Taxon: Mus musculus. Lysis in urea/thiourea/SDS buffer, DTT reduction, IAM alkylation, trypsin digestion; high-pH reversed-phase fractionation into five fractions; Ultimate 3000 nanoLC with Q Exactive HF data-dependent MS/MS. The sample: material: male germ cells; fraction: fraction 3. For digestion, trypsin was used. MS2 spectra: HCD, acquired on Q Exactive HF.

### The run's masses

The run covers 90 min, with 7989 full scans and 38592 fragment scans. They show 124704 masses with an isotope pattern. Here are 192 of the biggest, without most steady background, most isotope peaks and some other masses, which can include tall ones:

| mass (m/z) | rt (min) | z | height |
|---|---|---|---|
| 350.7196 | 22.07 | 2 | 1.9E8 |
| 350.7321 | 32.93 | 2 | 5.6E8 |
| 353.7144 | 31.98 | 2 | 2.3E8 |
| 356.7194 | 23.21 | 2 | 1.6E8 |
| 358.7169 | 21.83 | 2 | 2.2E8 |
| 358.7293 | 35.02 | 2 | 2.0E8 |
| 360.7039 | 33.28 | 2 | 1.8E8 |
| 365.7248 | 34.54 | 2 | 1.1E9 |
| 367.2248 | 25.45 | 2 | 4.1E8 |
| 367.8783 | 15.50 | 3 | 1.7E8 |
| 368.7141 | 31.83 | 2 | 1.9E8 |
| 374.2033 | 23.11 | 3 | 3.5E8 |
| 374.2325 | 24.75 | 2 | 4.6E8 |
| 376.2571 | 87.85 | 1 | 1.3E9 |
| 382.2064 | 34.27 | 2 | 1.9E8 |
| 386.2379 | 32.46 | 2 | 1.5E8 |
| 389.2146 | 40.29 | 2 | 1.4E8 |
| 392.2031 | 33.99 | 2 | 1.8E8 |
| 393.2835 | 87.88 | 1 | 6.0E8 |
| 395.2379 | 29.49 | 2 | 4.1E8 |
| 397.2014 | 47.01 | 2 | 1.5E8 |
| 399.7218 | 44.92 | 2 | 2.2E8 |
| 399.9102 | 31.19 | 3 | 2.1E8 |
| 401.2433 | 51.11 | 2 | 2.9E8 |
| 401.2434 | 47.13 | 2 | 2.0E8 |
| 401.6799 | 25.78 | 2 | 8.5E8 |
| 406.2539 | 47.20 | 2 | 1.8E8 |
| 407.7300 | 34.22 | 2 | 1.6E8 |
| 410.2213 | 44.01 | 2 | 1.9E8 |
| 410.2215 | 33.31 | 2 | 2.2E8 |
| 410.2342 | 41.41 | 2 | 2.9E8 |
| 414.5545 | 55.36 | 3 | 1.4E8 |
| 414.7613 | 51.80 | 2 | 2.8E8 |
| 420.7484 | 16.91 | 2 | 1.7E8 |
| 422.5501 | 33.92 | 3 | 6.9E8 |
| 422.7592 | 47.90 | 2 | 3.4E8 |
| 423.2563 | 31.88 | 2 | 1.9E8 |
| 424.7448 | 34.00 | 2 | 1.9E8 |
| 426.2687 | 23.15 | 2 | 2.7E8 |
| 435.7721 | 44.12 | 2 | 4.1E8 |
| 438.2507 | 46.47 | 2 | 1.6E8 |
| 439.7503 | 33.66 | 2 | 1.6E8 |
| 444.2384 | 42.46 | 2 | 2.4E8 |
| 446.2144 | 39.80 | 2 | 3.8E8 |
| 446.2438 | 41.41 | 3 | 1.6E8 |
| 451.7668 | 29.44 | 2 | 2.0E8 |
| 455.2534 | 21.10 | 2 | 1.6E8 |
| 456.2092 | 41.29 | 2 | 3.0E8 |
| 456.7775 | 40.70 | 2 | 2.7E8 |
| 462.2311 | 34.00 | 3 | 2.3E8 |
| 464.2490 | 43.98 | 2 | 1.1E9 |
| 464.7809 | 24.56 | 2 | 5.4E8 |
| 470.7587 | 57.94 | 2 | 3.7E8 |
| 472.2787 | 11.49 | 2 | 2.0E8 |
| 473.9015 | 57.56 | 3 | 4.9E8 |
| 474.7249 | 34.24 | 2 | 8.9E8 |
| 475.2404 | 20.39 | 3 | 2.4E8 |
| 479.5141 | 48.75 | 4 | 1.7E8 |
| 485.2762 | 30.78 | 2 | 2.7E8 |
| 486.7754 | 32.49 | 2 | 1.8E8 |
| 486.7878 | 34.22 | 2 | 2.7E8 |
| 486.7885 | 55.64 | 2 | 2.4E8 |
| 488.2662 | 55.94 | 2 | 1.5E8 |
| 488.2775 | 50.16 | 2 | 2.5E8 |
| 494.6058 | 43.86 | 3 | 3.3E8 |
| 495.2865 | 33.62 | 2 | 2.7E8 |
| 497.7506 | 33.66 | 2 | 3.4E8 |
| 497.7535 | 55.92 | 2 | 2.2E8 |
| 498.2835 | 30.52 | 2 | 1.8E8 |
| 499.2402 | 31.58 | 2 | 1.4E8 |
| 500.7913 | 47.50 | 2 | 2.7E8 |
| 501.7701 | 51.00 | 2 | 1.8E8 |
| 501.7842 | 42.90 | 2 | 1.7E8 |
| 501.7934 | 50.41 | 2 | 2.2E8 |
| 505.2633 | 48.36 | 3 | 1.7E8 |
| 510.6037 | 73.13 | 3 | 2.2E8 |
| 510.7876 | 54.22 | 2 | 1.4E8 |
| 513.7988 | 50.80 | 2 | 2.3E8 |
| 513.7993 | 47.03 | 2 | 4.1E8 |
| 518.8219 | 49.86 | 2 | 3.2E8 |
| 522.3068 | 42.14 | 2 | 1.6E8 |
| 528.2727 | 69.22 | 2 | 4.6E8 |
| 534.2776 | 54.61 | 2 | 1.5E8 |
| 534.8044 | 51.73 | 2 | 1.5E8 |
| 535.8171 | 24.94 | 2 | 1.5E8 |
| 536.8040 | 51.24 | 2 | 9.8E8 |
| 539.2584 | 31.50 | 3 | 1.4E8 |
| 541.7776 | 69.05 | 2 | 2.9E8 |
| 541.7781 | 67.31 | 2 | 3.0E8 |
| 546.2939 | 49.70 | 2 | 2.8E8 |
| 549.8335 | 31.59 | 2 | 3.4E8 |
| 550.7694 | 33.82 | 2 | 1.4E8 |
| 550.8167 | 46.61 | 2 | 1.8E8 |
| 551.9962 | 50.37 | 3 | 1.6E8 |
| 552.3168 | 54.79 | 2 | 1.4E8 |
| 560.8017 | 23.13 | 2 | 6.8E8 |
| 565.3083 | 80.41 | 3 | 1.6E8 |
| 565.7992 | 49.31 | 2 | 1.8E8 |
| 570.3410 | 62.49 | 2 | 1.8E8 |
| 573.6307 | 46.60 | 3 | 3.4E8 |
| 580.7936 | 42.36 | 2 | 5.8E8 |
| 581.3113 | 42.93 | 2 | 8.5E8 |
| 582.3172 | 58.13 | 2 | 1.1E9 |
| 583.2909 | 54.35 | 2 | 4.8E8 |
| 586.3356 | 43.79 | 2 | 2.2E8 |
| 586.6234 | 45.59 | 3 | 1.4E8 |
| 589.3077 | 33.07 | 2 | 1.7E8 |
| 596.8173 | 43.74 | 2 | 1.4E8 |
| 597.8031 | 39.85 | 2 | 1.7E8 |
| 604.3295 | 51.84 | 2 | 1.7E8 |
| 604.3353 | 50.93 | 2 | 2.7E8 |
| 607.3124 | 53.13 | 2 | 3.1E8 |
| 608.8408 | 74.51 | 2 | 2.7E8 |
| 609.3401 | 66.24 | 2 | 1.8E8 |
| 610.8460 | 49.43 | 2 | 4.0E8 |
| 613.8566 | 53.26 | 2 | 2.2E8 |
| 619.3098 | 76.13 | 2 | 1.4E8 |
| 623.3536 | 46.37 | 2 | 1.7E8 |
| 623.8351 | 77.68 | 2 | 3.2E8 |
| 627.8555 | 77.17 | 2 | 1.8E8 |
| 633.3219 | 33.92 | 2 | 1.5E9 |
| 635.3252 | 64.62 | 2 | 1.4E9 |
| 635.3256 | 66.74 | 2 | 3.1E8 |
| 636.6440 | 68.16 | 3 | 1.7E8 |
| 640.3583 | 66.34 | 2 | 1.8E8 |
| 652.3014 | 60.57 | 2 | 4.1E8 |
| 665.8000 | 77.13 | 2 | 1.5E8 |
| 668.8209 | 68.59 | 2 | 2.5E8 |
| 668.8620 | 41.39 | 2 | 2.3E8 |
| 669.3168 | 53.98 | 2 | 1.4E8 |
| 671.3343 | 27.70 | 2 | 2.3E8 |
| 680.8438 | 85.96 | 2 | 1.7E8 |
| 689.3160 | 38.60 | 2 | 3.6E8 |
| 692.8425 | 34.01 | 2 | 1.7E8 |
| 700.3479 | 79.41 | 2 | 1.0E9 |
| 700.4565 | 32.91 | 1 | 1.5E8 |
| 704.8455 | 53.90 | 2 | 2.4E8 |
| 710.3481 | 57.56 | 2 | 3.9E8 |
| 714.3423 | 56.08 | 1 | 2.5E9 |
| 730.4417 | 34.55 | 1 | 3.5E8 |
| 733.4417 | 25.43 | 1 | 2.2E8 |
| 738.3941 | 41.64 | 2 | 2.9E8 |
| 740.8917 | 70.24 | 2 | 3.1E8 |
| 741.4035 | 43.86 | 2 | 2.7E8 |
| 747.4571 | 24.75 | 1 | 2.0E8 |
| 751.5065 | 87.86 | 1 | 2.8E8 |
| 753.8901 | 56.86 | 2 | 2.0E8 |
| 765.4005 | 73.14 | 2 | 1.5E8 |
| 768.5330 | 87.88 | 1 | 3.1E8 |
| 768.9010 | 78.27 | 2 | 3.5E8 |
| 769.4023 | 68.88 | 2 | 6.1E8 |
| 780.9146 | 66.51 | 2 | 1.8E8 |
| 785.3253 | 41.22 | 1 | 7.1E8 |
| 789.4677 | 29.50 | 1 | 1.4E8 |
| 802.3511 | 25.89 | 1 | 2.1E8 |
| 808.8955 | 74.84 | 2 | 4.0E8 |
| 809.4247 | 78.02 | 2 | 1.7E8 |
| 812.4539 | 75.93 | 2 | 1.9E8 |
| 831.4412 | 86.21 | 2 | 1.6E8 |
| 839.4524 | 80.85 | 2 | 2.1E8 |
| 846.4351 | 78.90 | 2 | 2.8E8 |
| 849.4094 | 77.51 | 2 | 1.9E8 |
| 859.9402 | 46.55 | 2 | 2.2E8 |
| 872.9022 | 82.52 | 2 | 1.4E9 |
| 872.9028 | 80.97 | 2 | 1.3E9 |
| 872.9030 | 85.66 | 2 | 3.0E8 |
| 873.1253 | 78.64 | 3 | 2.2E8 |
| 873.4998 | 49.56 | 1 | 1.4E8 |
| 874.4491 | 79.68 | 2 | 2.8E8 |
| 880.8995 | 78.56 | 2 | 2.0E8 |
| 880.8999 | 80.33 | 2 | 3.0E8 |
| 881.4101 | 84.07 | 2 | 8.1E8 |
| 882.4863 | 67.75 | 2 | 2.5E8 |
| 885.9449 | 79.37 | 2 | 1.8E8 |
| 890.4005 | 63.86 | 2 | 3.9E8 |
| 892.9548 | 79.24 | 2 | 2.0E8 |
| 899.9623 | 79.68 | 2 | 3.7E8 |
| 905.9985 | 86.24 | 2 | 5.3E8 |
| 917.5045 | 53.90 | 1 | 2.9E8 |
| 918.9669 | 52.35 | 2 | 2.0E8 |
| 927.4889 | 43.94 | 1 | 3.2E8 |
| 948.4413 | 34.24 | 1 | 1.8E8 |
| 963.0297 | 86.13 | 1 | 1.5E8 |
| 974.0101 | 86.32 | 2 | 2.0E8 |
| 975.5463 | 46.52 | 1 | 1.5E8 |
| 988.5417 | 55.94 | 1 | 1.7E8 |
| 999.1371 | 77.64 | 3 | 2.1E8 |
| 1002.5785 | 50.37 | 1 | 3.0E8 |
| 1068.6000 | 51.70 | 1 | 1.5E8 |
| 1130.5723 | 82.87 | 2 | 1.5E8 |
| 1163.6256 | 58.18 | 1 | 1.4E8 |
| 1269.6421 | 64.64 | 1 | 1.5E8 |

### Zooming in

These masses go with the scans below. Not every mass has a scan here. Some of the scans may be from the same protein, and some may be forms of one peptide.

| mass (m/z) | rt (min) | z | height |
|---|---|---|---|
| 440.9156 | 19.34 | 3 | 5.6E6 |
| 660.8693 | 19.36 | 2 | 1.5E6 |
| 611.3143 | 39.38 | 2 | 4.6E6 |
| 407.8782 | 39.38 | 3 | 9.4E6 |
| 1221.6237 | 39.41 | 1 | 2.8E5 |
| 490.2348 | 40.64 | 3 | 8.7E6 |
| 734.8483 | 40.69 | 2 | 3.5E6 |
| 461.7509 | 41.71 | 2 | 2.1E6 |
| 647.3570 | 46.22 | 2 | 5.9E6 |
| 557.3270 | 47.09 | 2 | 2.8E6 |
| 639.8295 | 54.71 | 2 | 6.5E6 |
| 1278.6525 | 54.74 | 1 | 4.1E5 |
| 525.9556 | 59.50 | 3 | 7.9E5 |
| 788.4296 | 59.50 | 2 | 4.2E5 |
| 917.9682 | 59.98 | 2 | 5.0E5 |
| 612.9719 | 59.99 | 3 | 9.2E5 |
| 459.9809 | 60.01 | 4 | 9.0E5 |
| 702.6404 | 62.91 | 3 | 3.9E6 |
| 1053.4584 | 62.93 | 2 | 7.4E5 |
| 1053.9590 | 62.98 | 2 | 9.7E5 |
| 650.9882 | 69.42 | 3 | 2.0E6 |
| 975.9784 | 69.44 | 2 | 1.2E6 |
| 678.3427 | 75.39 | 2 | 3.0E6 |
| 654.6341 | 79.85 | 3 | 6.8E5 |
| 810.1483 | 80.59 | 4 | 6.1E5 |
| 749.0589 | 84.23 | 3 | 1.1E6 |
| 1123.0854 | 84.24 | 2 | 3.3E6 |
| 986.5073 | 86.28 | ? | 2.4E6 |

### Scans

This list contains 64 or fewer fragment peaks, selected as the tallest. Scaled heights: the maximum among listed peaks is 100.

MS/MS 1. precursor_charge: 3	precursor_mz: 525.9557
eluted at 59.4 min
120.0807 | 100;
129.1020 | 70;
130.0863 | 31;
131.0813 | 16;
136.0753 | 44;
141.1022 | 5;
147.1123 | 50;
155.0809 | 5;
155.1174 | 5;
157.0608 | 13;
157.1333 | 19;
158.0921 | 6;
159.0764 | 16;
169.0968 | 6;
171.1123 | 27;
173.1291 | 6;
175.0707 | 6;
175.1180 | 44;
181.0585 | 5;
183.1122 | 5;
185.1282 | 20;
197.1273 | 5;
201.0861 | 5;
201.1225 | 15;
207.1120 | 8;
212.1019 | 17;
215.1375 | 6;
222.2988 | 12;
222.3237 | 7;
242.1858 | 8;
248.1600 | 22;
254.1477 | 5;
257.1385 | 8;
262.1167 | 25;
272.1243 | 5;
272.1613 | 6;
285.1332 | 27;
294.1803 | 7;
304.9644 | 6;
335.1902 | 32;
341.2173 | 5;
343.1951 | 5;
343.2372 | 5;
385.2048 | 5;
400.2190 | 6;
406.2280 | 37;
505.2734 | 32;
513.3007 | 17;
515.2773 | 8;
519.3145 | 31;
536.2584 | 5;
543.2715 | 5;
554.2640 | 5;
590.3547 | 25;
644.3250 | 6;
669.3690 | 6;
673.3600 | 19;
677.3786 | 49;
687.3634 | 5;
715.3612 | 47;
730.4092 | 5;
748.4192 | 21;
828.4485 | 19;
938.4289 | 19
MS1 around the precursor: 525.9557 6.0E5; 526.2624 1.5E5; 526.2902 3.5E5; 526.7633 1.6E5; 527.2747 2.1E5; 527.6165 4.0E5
Assignments: y1-H2O 129.1020 | y1 147.1123 | y7 677.3786 | b7 715.3612 | y4 406.2280 | y3 335.1902 | y5 519.3145 | y1-NH3 130.0863 | y6 590.3547 | y2 248.1600 | y8 748.4192 | b8 828.4485 | b5 515.2773 | internal LAS 272.1613 | b6 644.3250 | internal KAEA 400.2190 | a2 175.0707 | internal LAS-H2O 254.1477 | a7 687.3634 | internal ALAS 343.1951 | internal AEA 272.1243 | internal AEAL 385.2048 | y8-H2O 730.4092
Peptide candidates:
#1 SDLKAEALASAIASTK | very high, 98%
Source protein: Armadillo repeat-containing protein 1 (Armc1, Q9D7A8)

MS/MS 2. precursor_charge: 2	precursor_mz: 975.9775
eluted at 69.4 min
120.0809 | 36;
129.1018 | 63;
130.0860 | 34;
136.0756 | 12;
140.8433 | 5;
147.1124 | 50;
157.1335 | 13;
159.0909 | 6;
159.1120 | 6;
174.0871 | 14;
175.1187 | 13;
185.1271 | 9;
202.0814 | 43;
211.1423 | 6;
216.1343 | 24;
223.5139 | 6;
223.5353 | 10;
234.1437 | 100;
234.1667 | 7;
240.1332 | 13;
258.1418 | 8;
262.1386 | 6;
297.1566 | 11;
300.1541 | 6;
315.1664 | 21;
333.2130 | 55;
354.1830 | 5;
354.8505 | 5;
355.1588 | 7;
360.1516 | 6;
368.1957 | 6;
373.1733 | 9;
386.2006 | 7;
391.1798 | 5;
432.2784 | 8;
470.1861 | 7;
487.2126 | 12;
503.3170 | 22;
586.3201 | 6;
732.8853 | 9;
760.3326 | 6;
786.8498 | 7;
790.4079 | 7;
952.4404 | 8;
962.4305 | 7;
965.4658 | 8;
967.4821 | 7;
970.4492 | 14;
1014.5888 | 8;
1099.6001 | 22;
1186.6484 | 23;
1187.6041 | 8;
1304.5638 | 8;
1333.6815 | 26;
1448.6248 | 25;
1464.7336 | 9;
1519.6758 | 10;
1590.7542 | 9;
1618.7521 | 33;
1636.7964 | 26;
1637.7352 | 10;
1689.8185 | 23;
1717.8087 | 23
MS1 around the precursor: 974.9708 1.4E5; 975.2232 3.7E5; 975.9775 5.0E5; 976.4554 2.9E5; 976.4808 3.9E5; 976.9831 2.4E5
Assignments: y2 234.1437 | y1-H2O 129.1018 | y3 333.2130 | y1 147.1124 | b2 202.0814 | imm F 120.0809 | y1-NH3 130.0860 | b15 1618.7521 | y15 1636.7964 | b13 1448.6248 | y2-H2O 216.1343 | b16 1717.8087 | a16 1689.8185 | y11 1186.6484 | y5 503.3170 | y10 1099.6001 | b3 315.1664 | a2 174.0871 | internal SLG-H2O 240.1332 | b5 487.2126 | b3-H2O 297.1566 | b14 1519.6758 | a15 1590.7542 | internal SLGD 373.1733 | y13 1464.7336 | y13^2+ 732.8853 | y4 432.2784 | internal SLG 258.1418 | b5-NH3 470.1861 | parent-NH3^2+ 967.4821 | b4-NH3 355.1588 | b14^2+ 760.3326 | internal PI 211.1423 | b4-H2O 354.1830
Peptide candidates:
#1 NSLGDMFSPIRDDAVVSK | very high, 99%
Source protein: Protein NEDD1 (Nedd1, P33215)

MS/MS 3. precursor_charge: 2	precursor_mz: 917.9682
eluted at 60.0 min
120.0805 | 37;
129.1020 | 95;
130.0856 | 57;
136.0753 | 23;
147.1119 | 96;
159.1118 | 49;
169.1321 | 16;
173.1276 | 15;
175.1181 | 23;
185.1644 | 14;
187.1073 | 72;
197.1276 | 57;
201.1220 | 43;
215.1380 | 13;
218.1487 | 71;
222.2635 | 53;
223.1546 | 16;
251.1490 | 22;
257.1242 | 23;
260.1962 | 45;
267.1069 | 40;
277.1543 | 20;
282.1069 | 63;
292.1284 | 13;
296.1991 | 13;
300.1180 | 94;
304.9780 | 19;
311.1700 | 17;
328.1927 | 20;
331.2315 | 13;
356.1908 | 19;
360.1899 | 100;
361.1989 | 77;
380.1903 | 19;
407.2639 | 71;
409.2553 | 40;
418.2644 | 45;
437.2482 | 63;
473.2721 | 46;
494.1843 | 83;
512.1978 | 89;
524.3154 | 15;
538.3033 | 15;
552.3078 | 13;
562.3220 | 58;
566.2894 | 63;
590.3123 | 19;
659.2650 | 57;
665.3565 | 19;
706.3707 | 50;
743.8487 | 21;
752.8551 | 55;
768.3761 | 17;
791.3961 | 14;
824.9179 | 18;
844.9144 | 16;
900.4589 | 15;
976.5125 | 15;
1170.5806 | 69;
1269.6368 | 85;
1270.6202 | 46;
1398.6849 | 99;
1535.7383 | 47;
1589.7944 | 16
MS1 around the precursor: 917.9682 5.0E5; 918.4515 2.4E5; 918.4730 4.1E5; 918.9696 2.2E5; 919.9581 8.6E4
Assignments: y12 1398.6849 | y1 147.1119 | y1-H2O 129.1020 | y11 1269.6368 | b2 187.1073 | y2 218.1487 | y10 1170.5806 | b4 437.2482 | b5 566.2894 | y1-NH3 130.0856 | b13^2+ 752.8551 | a2 159.1118 | y13 1535.7383 | y4 418.2644 | y2-NH3 201.1220 | a4 409.2553 | b13-H2O^2+ 743.8487 | b6 665.3565 | internal LHE 380.1903 | y14^2+ 824.9179 | y13^2+ 768.3761 | b15^2+ 844.9144 | y3 331.2315
Peptide candidates:
#1 SVLHEVMEQQTLSIAK with a sodium ion in place of a proton (+21.982 Da) (unlocalised) | high, 90%
Source protein: DNA replication licensing factor MCM4 (Mcm4, P49717)

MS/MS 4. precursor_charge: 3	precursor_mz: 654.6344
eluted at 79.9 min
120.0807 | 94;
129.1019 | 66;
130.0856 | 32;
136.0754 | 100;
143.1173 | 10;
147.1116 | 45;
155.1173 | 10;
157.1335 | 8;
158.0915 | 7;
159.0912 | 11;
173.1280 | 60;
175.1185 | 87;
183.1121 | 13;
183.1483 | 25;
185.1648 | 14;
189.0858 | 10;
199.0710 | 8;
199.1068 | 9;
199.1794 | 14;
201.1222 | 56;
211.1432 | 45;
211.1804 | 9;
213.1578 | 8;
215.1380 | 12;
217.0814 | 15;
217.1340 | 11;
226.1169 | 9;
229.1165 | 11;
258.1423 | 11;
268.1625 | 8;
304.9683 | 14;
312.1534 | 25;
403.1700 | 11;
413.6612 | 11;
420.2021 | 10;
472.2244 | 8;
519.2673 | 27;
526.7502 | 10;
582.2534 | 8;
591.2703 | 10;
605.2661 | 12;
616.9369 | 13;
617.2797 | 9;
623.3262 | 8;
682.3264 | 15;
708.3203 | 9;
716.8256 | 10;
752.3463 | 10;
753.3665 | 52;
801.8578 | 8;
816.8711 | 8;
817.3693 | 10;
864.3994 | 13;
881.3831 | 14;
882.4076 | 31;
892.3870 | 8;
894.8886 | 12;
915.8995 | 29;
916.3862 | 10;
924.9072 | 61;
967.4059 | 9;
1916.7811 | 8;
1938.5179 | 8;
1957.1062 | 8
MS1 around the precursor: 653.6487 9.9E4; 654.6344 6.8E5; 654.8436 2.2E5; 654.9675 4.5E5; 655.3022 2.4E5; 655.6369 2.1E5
Assignments: nothing assigned
Peptide candidates: no reliable match

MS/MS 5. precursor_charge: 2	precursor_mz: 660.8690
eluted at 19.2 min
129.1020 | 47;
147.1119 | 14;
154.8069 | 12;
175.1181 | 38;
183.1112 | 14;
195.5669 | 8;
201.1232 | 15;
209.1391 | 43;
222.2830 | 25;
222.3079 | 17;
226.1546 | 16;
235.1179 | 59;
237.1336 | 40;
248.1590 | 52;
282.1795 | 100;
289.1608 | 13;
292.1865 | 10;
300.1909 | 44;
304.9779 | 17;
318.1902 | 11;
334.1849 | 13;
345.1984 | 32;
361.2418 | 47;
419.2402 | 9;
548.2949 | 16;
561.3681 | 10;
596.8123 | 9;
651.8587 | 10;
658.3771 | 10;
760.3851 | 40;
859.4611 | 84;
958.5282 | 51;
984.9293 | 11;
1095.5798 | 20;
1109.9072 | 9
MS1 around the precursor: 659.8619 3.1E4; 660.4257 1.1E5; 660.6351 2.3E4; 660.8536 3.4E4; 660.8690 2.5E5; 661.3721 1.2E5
Assignments: internal VVT-H2O 282.1795 | y8 859.4611 | y9 958.5282 | internal VVT 300.1909 | y7 760.3851 | y1 175.1181 | b3-H2O 345.1984 | y10 1095.5798 | b2 226.1546 | y10^2+ 548.2949 | internal PHV 334.1849 | y2 289.1608 | parent-H2O^2+ 651.8587
Peptide candidates:
#1 KPHVVTIAGENR | very high, 99%
Source protein: Transcription elongation factor SPT6 (Supt6h, Q62383)

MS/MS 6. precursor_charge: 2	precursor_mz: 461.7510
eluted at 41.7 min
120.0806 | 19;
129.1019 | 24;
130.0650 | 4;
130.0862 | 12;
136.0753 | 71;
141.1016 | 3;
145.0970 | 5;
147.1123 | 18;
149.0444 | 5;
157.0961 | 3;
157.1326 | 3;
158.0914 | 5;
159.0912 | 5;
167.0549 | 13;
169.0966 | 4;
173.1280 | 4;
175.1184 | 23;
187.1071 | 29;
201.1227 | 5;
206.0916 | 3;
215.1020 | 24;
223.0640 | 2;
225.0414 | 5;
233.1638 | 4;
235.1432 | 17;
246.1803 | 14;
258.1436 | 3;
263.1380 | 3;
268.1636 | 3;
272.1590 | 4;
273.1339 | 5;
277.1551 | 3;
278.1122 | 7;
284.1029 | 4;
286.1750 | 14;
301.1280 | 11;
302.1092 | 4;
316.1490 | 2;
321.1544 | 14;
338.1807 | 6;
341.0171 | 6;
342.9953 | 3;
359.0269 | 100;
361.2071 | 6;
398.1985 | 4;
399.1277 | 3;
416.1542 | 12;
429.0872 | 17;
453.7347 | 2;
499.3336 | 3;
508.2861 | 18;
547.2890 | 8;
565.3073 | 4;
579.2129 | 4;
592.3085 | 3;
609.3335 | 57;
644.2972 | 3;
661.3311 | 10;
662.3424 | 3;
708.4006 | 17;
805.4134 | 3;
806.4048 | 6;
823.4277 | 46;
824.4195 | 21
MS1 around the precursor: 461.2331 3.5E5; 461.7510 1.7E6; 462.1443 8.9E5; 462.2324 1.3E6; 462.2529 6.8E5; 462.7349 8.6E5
Assignments: imm Y 136.0753 | y5 609.3335 | y7 823.4277 | a2 187.1071 | b2 215.1020 | y1 175.1184 | y4 508.2861 | y6 708.4006 | a3 286.1750 | y2-NH3 321.1544 | y7-NH3 806.4048 | y2 338.1807 | y1-NH3 158.0914 | internal VT 201.1227 | internal VT-CO 173.1280 | internal TGI 272.1590 | y7-H2O 805.4134 | y5-NH3 592.3085 | internal IY 277.1551 | internal VTG 258.1436 | internal N[Deamidated]VT 316.1490
Peptide candidates:
#1 VN[Deamidated]VTGIYR | very high, 99%
Source protein: DNA replication licensing factor MCM4 (Mcm4, P49717)

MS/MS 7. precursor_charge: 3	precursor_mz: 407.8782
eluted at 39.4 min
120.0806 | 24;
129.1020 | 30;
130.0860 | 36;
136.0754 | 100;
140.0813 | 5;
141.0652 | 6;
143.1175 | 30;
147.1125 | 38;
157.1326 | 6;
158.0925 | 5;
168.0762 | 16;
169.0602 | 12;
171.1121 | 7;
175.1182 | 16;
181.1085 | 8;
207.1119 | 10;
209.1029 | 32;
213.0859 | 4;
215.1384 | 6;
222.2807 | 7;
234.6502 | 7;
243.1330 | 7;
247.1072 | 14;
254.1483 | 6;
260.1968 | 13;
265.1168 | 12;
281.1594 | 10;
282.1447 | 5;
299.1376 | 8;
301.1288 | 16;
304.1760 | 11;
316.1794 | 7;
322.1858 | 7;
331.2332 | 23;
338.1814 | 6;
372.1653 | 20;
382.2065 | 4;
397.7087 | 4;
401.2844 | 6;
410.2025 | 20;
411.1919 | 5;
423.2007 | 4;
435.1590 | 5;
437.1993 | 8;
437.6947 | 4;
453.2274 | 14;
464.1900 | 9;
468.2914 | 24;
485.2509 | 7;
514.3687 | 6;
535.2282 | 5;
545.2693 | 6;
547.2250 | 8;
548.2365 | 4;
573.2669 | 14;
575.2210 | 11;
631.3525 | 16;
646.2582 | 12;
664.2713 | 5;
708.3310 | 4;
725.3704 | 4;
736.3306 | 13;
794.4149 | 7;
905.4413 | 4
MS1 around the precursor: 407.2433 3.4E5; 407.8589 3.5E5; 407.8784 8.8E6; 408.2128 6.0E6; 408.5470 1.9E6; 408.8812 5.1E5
Assignments: imm Y 136.0754 | y1 147.1125 | y1-NH3 130.0860 | internal HA 209.1029 | y1-H2O 129.1020 | internal GL-CO 143.1175 | y4 468.2914 | y3 331.2332 | b4-H2O 410.2025 | internal YHA 372.1653 | internal YH 301.1288 | b2-H2O 168.0762 | y5 631.3525 | y7-H2O^2+ 453.2274 | b5-H2O 573.2669 | y2 260.1968 | b6-H2O 736.3306 | b2-NH3 169.0602 | b3-H2O 281.1594 | internal YYH 464.1900 | b7-H2O^2+ 437.1993 | internal HA-CO 181.1085 | internal YHAL 485.2509 | internal HAL 322.1858 | internal LE 243.1330 | y4^2+ 234.6502 | y6 794.4149 | internal GL 171.1121 | y5^2+ 316.1794 | internal LE-CO 215.1384 | internal YYHA 535.2282 | a2 158.0925 | b4-NH3 411.1919 | b3-NH3 282.1447 | y7-H2O 905.4413 | b7-NH3^2+ 437.6947 | y6^2+ 397.7087
Peptide candidates:
#1 QGLEYYHALK | very high, 99%
Source protein: Acylamino-acid-releasing enzyme (Apeh, Q8R146)

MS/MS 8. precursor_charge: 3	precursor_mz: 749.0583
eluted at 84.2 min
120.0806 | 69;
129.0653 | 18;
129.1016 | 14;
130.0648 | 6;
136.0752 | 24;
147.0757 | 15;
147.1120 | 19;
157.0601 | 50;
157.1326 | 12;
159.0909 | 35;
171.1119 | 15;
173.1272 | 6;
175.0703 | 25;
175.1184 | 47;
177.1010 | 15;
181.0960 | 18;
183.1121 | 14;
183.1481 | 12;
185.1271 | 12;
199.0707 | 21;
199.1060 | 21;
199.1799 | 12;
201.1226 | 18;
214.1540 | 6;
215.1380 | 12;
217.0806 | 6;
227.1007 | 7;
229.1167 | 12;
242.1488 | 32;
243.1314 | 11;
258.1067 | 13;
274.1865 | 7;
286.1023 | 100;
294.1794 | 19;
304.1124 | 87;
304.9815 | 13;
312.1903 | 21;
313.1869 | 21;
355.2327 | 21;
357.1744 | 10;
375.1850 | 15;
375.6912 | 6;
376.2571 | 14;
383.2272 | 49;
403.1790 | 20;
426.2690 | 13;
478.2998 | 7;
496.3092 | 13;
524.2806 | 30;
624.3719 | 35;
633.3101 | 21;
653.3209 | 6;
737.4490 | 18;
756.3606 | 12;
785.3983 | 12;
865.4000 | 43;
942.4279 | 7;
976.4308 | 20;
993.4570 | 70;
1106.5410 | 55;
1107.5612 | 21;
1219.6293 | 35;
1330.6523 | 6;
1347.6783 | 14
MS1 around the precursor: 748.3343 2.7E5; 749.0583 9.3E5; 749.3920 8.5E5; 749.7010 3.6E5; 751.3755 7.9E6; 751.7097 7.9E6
Assignments: b3-H2O 286.1023 | b3 304.1124 | y8 993.4570 | y9 1106.5410 | b2-H2O 157.0601 | internal PTLA 383.2272 | y1 175.1184 | y7 865.4000 | y10 1219.6293 | internal PTLALQ 624.3719 | internal LQ 242.1488 | y4 524.2806 | b2 175.0703 | imm Y 136.0752 | internal PT 199.1060 | internal LQL 355.2327 | internal SE-H2O 199.0707 | internal ALQ 313.1869 | internal PTL 312.1903 | b4 403.1790 | y8-NH3 976.4308 | internal PTL-H2O 294.1794 | internal PT-H2O 181.0960 | internal EV-CO 201.1226 | a2 147.0757 | internal PT-CO 171.1119 | a4 375.1850 | y11 1347.6783 | internal PTLAL 496.3092 | internal LALQ 426.2690 | internal TL 215.1380 | internal LA 185.1271 | b8 785.3983 | internal LA-CO 157.1326 | internal EV 229.1167 | internal LQD 357.1744 | internal PE 227.1007 | y2 274.1865 | internal SE 217.0806 | internal LQ-CO 214.1540 | y6^2+ 375.6912 | y11-NH3 1330.6523 | y5 653.3209
Peptide candidates:
#1 SSEVPTLALQLLQDPESYVR | very high, 99%
Source protein: Integrator complex assembly factor BRAT1 (Brat1, Q8C3R1)

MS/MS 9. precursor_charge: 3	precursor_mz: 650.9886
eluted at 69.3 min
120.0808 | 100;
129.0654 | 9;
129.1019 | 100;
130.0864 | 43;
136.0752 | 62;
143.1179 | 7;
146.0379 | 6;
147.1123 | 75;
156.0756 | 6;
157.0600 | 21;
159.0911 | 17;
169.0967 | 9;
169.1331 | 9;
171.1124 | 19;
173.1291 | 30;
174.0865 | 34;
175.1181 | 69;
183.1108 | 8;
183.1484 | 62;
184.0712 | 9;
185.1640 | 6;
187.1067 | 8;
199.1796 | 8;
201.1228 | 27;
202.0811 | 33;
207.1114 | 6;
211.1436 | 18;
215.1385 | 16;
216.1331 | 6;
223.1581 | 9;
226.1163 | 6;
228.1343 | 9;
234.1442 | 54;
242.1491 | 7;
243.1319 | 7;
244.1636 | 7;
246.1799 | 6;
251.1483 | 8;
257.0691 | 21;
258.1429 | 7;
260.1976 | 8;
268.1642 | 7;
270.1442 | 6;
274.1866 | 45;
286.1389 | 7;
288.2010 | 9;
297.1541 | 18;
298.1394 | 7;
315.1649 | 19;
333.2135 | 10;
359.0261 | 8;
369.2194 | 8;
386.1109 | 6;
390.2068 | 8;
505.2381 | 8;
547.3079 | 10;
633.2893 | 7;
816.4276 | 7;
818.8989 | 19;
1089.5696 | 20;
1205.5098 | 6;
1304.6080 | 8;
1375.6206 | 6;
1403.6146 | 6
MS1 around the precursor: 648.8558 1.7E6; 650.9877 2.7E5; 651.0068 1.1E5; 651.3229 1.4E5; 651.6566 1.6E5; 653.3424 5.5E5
Same neutral mass as scan 2, in a different charge state and at about the same time. Shared peaks include that scan's b2, b3, y1, y2 and y3.
Assignments: imm F 120.0808 | y1-H2O 129.1019 | y1 147.1123 | y2 234.1442 | y1-NH3 130.0864 | a2 174.0865 | b2 202.0811 | y15^2+ 818.8989 | b3 315.1649 | b3-H2O 297.1541 | y3 333.2135 | b2-H2O 184.0712 | b3-NH3 298.1394 | internal SLG 258.1429 | internal LGD 286.1389 | y2-H2O 216.1331
Peptide candidates:
#1 NSLGDMFSPIRDDAVVSK | high, 90%
Source protein: Protein NEDD1 (Nedd1, P33215)

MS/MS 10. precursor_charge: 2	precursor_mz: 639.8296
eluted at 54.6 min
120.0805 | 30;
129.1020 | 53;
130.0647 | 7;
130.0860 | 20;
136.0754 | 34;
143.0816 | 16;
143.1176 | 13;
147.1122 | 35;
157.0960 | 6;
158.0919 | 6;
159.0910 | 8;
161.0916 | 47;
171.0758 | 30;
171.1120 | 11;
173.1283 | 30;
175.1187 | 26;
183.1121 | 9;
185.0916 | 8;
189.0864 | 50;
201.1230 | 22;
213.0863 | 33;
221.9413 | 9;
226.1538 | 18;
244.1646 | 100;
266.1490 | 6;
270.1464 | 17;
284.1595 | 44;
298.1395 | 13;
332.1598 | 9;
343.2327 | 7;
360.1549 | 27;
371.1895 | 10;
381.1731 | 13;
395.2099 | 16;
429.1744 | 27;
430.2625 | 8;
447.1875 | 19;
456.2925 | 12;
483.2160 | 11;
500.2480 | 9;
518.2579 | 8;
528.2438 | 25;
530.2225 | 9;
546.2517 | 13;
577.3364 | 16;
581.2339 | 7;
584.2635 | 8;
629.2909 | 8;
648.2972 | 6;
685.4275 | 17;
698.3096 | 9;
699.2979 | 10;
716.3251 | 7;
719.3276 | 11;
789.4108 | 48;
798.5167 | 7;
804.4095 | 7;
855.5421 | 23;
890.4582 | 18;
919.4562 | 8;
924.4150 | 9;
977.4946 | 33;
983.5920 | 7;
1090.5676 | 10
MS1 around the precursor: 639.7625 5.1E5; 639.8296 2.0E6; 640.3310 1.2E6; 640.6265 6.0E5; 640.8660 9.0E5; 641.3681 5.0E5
Assignments: y2 244.1646 | y1-H2O 129.1020 | b2 189.0864 | y7 789.4108 | a2 161.0916 | b3-H2O 284.1595 | y1 147.1122 | y9 977.4946 | internal PD 213.0863 | imm F 120.0805 | b2-H2O 171.0758 | internal SL-CO 173.1283 | internal PDF 360.1549 | internal SL 201.1230 | y1-NH3 130.0860 | internal PDFS 447.1875 | y8 890.4582 | y2-H2O 226.1538 | y7^2+ 395.2099 | y5 577.3364 | internal PDFSV 546.2517 | b4-H2O 371.1895 | y10 1090.5676 | internal SL-H2O 183.1121 | y4 430.2625 | internal PD-CO 185.0916 | y3 343.2327
Peptide candidates:
#1 TSLSTPDFSVPK | very high, 99%
Source protein: Synaptonemal complex protein 2 (Sycp2, Q9CUU3)

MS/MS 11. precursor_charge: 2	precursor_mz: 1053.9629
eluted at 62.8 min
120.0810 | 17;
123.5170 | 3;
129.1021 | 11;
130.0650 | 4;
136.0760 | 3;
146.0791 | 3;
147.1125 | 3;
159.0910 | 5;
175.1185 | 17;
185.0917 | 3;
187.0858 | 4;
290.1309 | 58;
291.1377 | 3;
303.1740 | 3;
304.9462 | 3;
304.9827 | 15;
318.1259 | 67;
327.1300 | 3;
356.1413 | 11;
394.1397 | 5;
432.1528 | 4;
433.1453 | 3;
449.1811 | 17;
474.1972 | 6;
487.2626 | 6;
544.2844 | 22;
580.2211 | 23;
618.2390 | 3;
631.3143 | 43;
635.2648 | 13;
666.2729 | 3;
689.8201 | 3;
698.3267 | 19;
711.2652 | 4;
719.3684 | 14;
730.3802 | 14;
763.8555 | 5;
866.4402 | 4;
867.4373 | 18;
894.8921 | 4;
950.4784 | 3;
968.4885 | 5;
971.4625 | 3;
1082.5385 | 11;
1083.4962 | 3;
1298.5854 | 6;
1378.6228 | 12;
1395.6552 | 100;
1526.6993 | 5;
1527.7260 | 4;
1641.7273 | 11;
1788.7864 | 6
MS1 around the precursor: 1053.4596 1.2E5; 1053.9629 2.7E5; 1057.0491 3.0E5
Assignments: y13 1395.6552 | b2 318.1259 | a2 290.1309 | y6 631.3143 | b4 580.2211 | y5 544.2844 | y13^2+ 698.3267 | y8 867.4373 | imm F 120.0810 | internal WFD 449.1811 | y1 175.1185 | y7 730.3802 | y13-NH3 1378.6228 | y15 1641.7273 | y10 1082.5385 | y16 1788.7864 | y12 1298.5854 | y4 487.2626 | imm W 159.0910 | y9 968.4885 | y14^2+ 763.8555 | internal FDM 394.1397 | y14 1526.6993 | y16^2+ 894.8921 | b5 711.2652 | internal PS 185.0917 | y13-NH3^2+ 689.8201 | y2 303.1740 | y9-H2O 950.4784
Peptide candidates:
#1 MWFDMPSENTHVSGPSQR as its M+1 isotope | very high, 99%
Source protein: Synaptonemal complex protein 2 (Sycp2, Q9CUU3)

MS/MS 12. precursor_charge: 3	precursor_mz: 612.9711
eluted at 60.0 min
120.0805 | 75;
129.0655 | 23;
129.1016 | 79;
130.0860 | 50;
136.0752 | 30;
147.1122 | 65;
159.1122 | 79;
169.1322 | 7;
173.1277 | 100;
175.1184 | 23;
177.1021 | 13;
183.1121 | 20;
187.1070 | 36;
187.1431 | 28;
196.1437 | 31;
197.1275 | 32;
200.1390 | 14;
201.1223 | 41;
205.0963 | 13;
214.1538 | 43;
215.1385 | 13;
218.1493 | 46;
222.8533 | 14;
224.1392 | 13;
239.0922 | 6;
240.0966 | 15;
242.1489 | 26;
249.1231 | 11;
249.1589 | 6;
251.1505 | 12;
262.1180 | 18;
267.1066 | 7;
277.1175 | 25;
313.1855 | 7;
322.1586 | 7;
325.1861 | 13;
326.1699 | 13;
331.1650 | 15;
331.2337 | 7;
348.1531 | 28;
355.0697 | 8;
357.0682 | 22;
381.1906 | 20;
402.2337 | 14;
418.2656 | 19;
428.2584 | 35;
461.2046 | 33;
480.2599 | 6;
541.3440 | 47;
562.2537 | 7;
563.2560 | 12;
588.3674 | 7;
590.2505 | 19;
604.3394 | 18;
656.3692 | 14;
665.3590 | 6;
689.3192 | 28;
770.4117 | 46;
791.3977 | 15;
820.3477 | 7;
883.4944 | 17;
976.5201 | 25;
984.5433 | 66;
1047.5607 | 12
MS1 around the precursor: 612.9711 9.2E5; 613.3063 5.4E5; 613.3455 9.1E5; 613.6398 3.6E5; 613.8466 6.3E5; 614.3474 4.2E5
Against scan 3, the neutral mass is about 1.97 Da heavier. The peaks in common include scan 3's b2, y1, y2, y3 and y4.
Assignments: a2 159.1122 | y1-H2O 129.1016 | y1 147.1122 | y1-NH3 130.0860 | y2 218.1493 | y2-NH3 201.1223 | b2 187.1070 | b6 689.3192 | b5 590.2505 | y4 418.2656 | y2-H2O 200.1390 | y3 331.2337 | a5 562.2537
Peptide candidates:
#1 SVLHEVMEQQTLSIAK + an aluminium ion in place of three protons (+23.958 Da) (site open) | high, 90%
Source protein: DNA replication licensing factor MCM4 (Mcm4, P49717)

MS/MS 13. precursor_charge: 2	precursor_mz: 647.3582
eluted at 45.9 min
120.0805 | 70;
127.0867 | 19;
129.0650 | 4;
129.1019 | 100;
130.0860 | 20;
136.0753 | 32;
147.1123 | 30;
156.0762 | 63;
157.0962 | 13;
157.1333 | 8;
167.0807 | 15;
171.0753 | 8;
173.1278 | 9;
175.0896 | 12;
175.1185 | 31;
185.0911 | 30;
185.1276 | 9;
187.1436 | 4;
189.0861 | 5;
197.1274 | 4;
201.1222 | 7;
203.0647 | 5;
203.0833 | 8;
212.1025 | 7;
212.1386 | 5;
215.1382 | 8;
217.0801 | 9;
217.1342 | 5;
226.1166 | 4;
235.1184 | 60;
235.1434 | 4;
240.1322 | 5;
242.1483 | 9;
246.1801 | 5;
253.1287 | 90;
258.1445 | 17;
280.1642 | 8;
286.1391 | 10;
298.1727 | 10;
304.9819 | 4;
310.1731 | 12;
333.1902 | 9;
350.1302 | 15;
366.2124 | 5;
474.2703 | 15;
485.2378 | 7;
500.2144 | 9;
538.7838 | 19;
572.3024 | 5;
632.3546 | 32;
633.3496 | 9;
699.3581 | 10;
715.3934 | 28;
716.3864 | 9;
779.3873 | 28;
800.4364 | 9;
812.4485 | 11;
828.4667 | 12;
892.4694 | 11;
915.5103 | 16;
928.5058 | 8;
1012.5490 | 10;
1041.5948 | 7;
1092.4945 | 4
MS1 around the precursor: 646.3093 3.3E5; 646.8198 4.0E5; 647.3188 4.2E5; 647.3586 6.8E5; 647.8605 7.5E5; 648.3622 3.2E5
Assignments: y2 253.1287 | y1 156.0762 | y2-H2O 235.1184 | b8 928.5058 | b9 1041.5948 | b2-H2O 212.1386 | y3 366.2124
Peptide candidates:
#1 KTTIENIQLPH | moderate, 80%
#2 another sequence or form | very low, 20%
Source protein: DNA replication licensing factor MCM4 (Mcm4, P49717), if the peptide is right

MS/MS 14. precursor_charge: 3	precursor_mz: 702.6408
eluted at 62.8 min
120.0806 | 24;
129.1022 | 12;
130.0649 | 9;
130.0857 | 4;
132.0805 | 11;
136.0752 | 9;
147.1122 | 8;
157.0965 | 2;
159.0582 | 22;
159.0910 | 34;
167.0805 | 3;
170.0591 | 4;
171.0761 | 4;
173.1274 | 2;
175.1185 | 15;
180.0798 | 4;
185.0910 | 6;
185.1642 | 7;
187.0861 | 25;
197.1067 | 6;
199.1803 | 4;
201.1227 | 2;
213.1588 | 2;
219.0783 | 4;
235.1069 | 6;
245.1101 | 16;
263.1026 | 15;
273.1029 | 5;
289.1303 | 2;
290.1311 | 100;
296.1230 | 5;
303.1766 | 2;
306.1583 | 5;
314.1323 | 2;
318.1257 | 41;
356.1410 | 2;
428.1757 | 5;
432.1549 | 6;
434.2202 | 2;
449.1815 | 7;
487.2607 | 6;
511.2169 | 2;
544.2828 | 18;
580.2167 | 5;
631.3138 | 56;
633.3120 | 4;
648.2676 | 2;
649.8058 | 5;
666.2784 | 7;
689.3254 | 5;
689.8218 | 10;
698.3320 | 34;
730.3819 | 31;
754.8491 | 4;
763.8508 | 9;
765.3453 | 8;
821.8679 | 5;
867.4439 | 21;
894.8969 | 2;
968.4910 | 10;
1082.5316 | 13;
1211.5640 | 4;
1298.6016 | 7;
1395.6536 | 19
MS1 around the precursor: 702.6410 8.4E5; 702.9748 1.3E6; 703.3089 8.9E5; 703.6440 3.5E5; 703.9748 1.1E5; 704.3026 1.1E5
Assignments: a2 290.1311 | y6 631.3138 | b2 318.1257 | y13^2+ 698.3320 | imm W 159.0910 | y7 730.3819 | imm F 120.0806 | y8 867.4439 | y13 1395.6536 | y5 544.2828 | y1 175.1185 | internal FD 263.1026 | y10 1082.5316 | y13-NH3^2+ 689.8218 | y9 968.4910 | y14^2+ 763.8508 | y12 1298.6016 | internal WFD 449.1815 | internal PSENTH 666.2784 | y4 487.2607 | internal PS 185.0910 | internal FD-CO 235.1069 | y12^2+ 649.8058 | internal PSEN 428.1757 | y13-H2O^2+ 689.3254 | internal PSE-H2O 296.1230 | b4 580.2167 | y11 1211.5640 | y14-H2O^2+ 754.8491 | internal PS-H2O 167.0805 | internal PS-CO 157.0965 | y8^2+ 434.2202 | internal PSE 314.1323 | y16^2+ 894.8969 | y2 303.1766
Peptide candidates:
#1 MWFDMPSENTHVSGPSQR | very high, 99%
Source protein: Synaptonemal complex protein 2 (Sycp2, Q9CUU3)

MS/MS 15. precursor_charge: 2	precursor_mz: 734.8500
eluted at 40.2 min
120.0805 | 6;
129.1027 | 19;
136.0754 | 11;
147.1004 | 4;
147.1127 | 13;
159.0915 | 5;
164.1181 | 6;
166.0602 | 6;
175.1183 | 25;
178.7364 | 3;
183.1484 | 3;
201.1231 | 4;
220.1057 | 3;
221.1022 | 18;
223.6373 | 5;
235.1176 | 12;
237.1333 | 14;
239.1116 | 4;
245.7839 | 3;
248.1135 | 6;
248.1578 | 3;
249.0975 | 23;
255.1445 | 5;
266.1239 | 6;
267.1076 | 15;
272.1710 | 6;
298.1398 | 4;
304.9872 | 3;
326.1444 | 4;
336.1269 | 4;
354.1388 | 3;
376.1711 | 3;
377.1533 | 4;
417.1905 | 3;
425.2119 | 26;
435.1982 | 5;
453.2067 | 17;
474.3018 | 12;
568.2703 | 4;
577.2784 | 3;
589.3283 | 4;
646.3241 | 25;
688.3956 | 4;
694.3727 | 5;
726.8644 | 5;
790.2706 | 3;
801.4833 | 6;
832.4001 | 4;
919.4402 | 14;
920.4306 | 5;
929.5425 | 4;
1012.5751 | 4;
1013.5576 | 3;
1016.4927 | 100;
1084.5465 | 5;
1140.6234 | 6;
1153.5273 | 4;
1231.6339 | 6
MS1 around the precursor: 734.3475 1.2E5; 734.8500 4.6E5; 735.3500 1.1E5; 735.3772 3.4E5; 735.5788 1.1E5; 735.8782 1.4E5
Assignments: y8 1016.4927 | a4 425.2119 | y5 646.3241 | y1 175.1183 | internal EH-H2O 249.0975 | b4 453.2067 | internal EH 267.1076 | y7 919.4402 | internal HP 235.1176 | imm Y 136.0754 | y2 272.1710 | y2-NH3 255.1445 | b8 920.4306 | imm W 159.0915 | b4-H2O 435.1982 | y6 832.4001 | internal EH-CO 239.1116 | b3-H2O 298.1398 | internal SEH-H2O 336.1269 | y9-H2O^2+ 568.2703 | internal SEH 354.1388 | y9^2+ 577.2784
Peptide candidates:
#1 VSEHPSWPYNPR | very high, 99%
Source protein: Meiosis initiator protein (Meiosin, A0A5K7RLP0)

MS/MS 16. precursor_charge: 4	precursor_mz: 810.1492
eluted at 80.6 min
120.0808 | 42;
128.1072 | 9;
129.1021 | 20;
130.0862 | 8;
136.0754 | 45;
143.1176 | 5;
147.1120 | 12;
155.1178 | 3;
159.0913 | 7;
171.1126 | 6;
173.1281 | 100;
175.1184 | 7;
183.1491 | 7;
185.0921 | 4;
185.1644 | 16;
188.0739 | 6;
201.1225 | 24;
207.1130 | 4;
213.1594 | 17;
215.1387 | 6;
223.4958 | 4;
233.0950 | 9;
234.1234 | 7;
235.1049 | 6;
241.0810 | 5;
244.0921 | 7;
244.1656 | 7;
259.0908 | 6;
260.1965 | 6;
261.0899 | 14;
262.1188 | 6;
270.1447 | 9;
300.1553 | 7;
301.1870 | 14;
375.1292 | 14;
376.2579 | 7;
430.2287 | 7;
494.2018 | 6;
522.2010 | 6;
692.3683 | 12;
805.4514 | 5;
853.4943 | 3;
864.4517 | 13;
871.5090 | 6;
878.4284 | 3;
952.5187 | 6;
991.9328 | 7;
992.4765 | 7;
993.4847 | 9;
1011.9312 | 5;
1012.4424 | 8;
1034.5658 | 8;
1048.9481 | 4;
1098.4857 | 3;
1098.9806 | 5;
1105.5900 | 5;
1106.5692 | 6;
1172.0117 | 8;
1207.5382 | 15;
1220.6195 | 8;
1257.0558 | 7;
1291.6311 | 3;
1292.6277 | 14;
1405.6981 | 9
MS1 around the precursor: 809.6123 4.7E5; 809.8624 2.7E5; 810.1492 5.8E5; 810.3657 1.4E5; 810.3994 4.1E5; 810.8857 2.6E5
Assignments: imm Y 136.0754 | imm F 120.0808 | y1-H2O 129.1021 | y1 147.1120 | y6 692.3683 | b9 1034.5658 | y1-NH3 130.0862 | y2 260.1965 | b8 871.5090 | y8 952.5187 | y7 805.4514 | b8-H2O 853.4943
Peptide candidates:
#1 LAHHLVSLYYQSEEQVEEEFLDM[Oxidation]AVLK as its M+1 isotope | high, 90%
Source protein: DNA replication licensing factor MCM4 (Mcm4, P49717)

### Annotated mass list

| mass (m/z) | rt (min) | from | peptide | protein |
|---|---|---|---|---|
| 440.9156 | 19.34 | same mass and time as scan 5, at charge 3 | KPHVVTIAGENR | Supt6h |
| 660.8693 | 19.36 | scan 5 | KPHVVTIAGENR | Supt6h |
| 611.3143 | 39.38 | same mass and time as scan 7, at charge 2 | QGLEYYHALK | Apeh |
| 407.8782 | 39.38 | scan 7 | QGLEYYHALK | Apeh |
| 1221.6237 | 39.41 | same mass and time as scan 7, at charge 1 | QGLEYYHALK | Apeh |
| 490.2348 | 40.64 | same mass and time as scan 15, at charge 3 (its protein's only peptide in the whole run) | VSEHPSWPYNPR | Meiosin (rests on one peptide) |
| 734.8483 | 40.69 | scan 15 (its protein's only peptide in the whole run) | VSEHPSWPYNPR | Meiosin (rests on one peptide) |
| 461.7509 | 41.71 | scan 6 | VN[Deamidated]VTGIYR | Mcm4 |
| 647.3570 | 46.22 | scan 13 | KTTIENIQLPH (uncertain) | Mcm4, if the peptide is right |
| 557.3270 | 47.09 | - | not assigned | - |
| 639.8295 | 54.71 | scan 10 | TSLSTPDFSVPK | Sycp2 |
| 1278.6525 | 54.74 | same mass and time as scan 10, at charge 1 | TSLSTPDFSVPK | Sycp2 |
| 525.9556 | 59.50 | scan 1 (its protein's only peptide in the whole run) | SDLKAEALASAIASTK | Armc1 (rests on one peptide) |
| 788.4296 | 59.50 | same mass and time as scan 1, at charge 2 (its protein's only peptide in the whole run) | SDLKAEALASAIASTK | Armc1 (rests on one peptide) |
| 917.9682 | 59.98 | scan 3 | SVLHEVMEQQTLSIAK and a sodium ion in place of a proton (+21.982 Da), position not fixed by the fragments | Mcm4 |
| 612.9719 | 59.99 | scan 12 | SVLHEVMEQQTLSIAK + an aluminium ion in place of three protons (+23.958 Da) (site open) | Mcm4 |
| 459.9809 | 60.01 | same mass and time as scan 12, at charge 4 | SVLHEVMEQQTLSIAK plus an aluminium ion in place of three protons (+23.958 Da), site not determined | Mcm4 |
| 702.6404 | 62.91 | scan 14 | MWFDMPSENTHVSGPSQR | Sycp2 |
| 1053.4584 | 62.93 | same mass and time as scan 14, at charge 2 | MWFDMPSENTHVSGPSQR | Sycp2 |
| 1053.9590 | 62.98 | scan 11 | MWFDMPSENTHVSGPSQR as its M+1 isotope | Sycp2 |
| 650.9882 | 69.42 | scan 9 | NSLGDMFSPIRDDAVVSK | Nedd1 |
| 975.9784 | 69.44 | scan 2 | NSLGDMFSPIRDDAVVSK | Nedd1 |
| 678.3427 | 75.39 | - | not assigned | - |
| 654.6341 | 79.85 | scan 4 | not assigned | - |
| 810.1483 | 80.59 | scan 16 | LAHHLVSLYYQSEEQVEEEFLDM[Oxidation]AVLK as its M+1 isotope | Mcm4 |
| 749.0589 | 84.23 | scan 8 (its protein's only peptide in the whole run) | SSEVPTLALQLLQDPESYVR | Brat1 (rests on one peptide) |
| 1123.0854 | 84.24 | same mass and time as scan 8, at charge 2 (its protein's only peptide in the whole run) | SSEVPTLALQLLQDPESYVR | Brat1 (rests on one peptide) |
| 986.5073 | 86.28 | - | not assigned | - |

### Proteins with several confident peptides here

- Scans 3, 6, 12 and 16: 3 peptides of DNA replication licensing factor MCM4 (Mcm4, P49717). These scans cover residues 387-394, 584-599 and 661-687 of its 862 residues. Scan 13 may belong here too.
- Scans 10, 11 and 14: 2 peptides of Synaptonemal complex protein 2 (Sycp2, Q9CUU3). These scans cover residues 1244-1261 and 1309-1320 of its 1500 residues.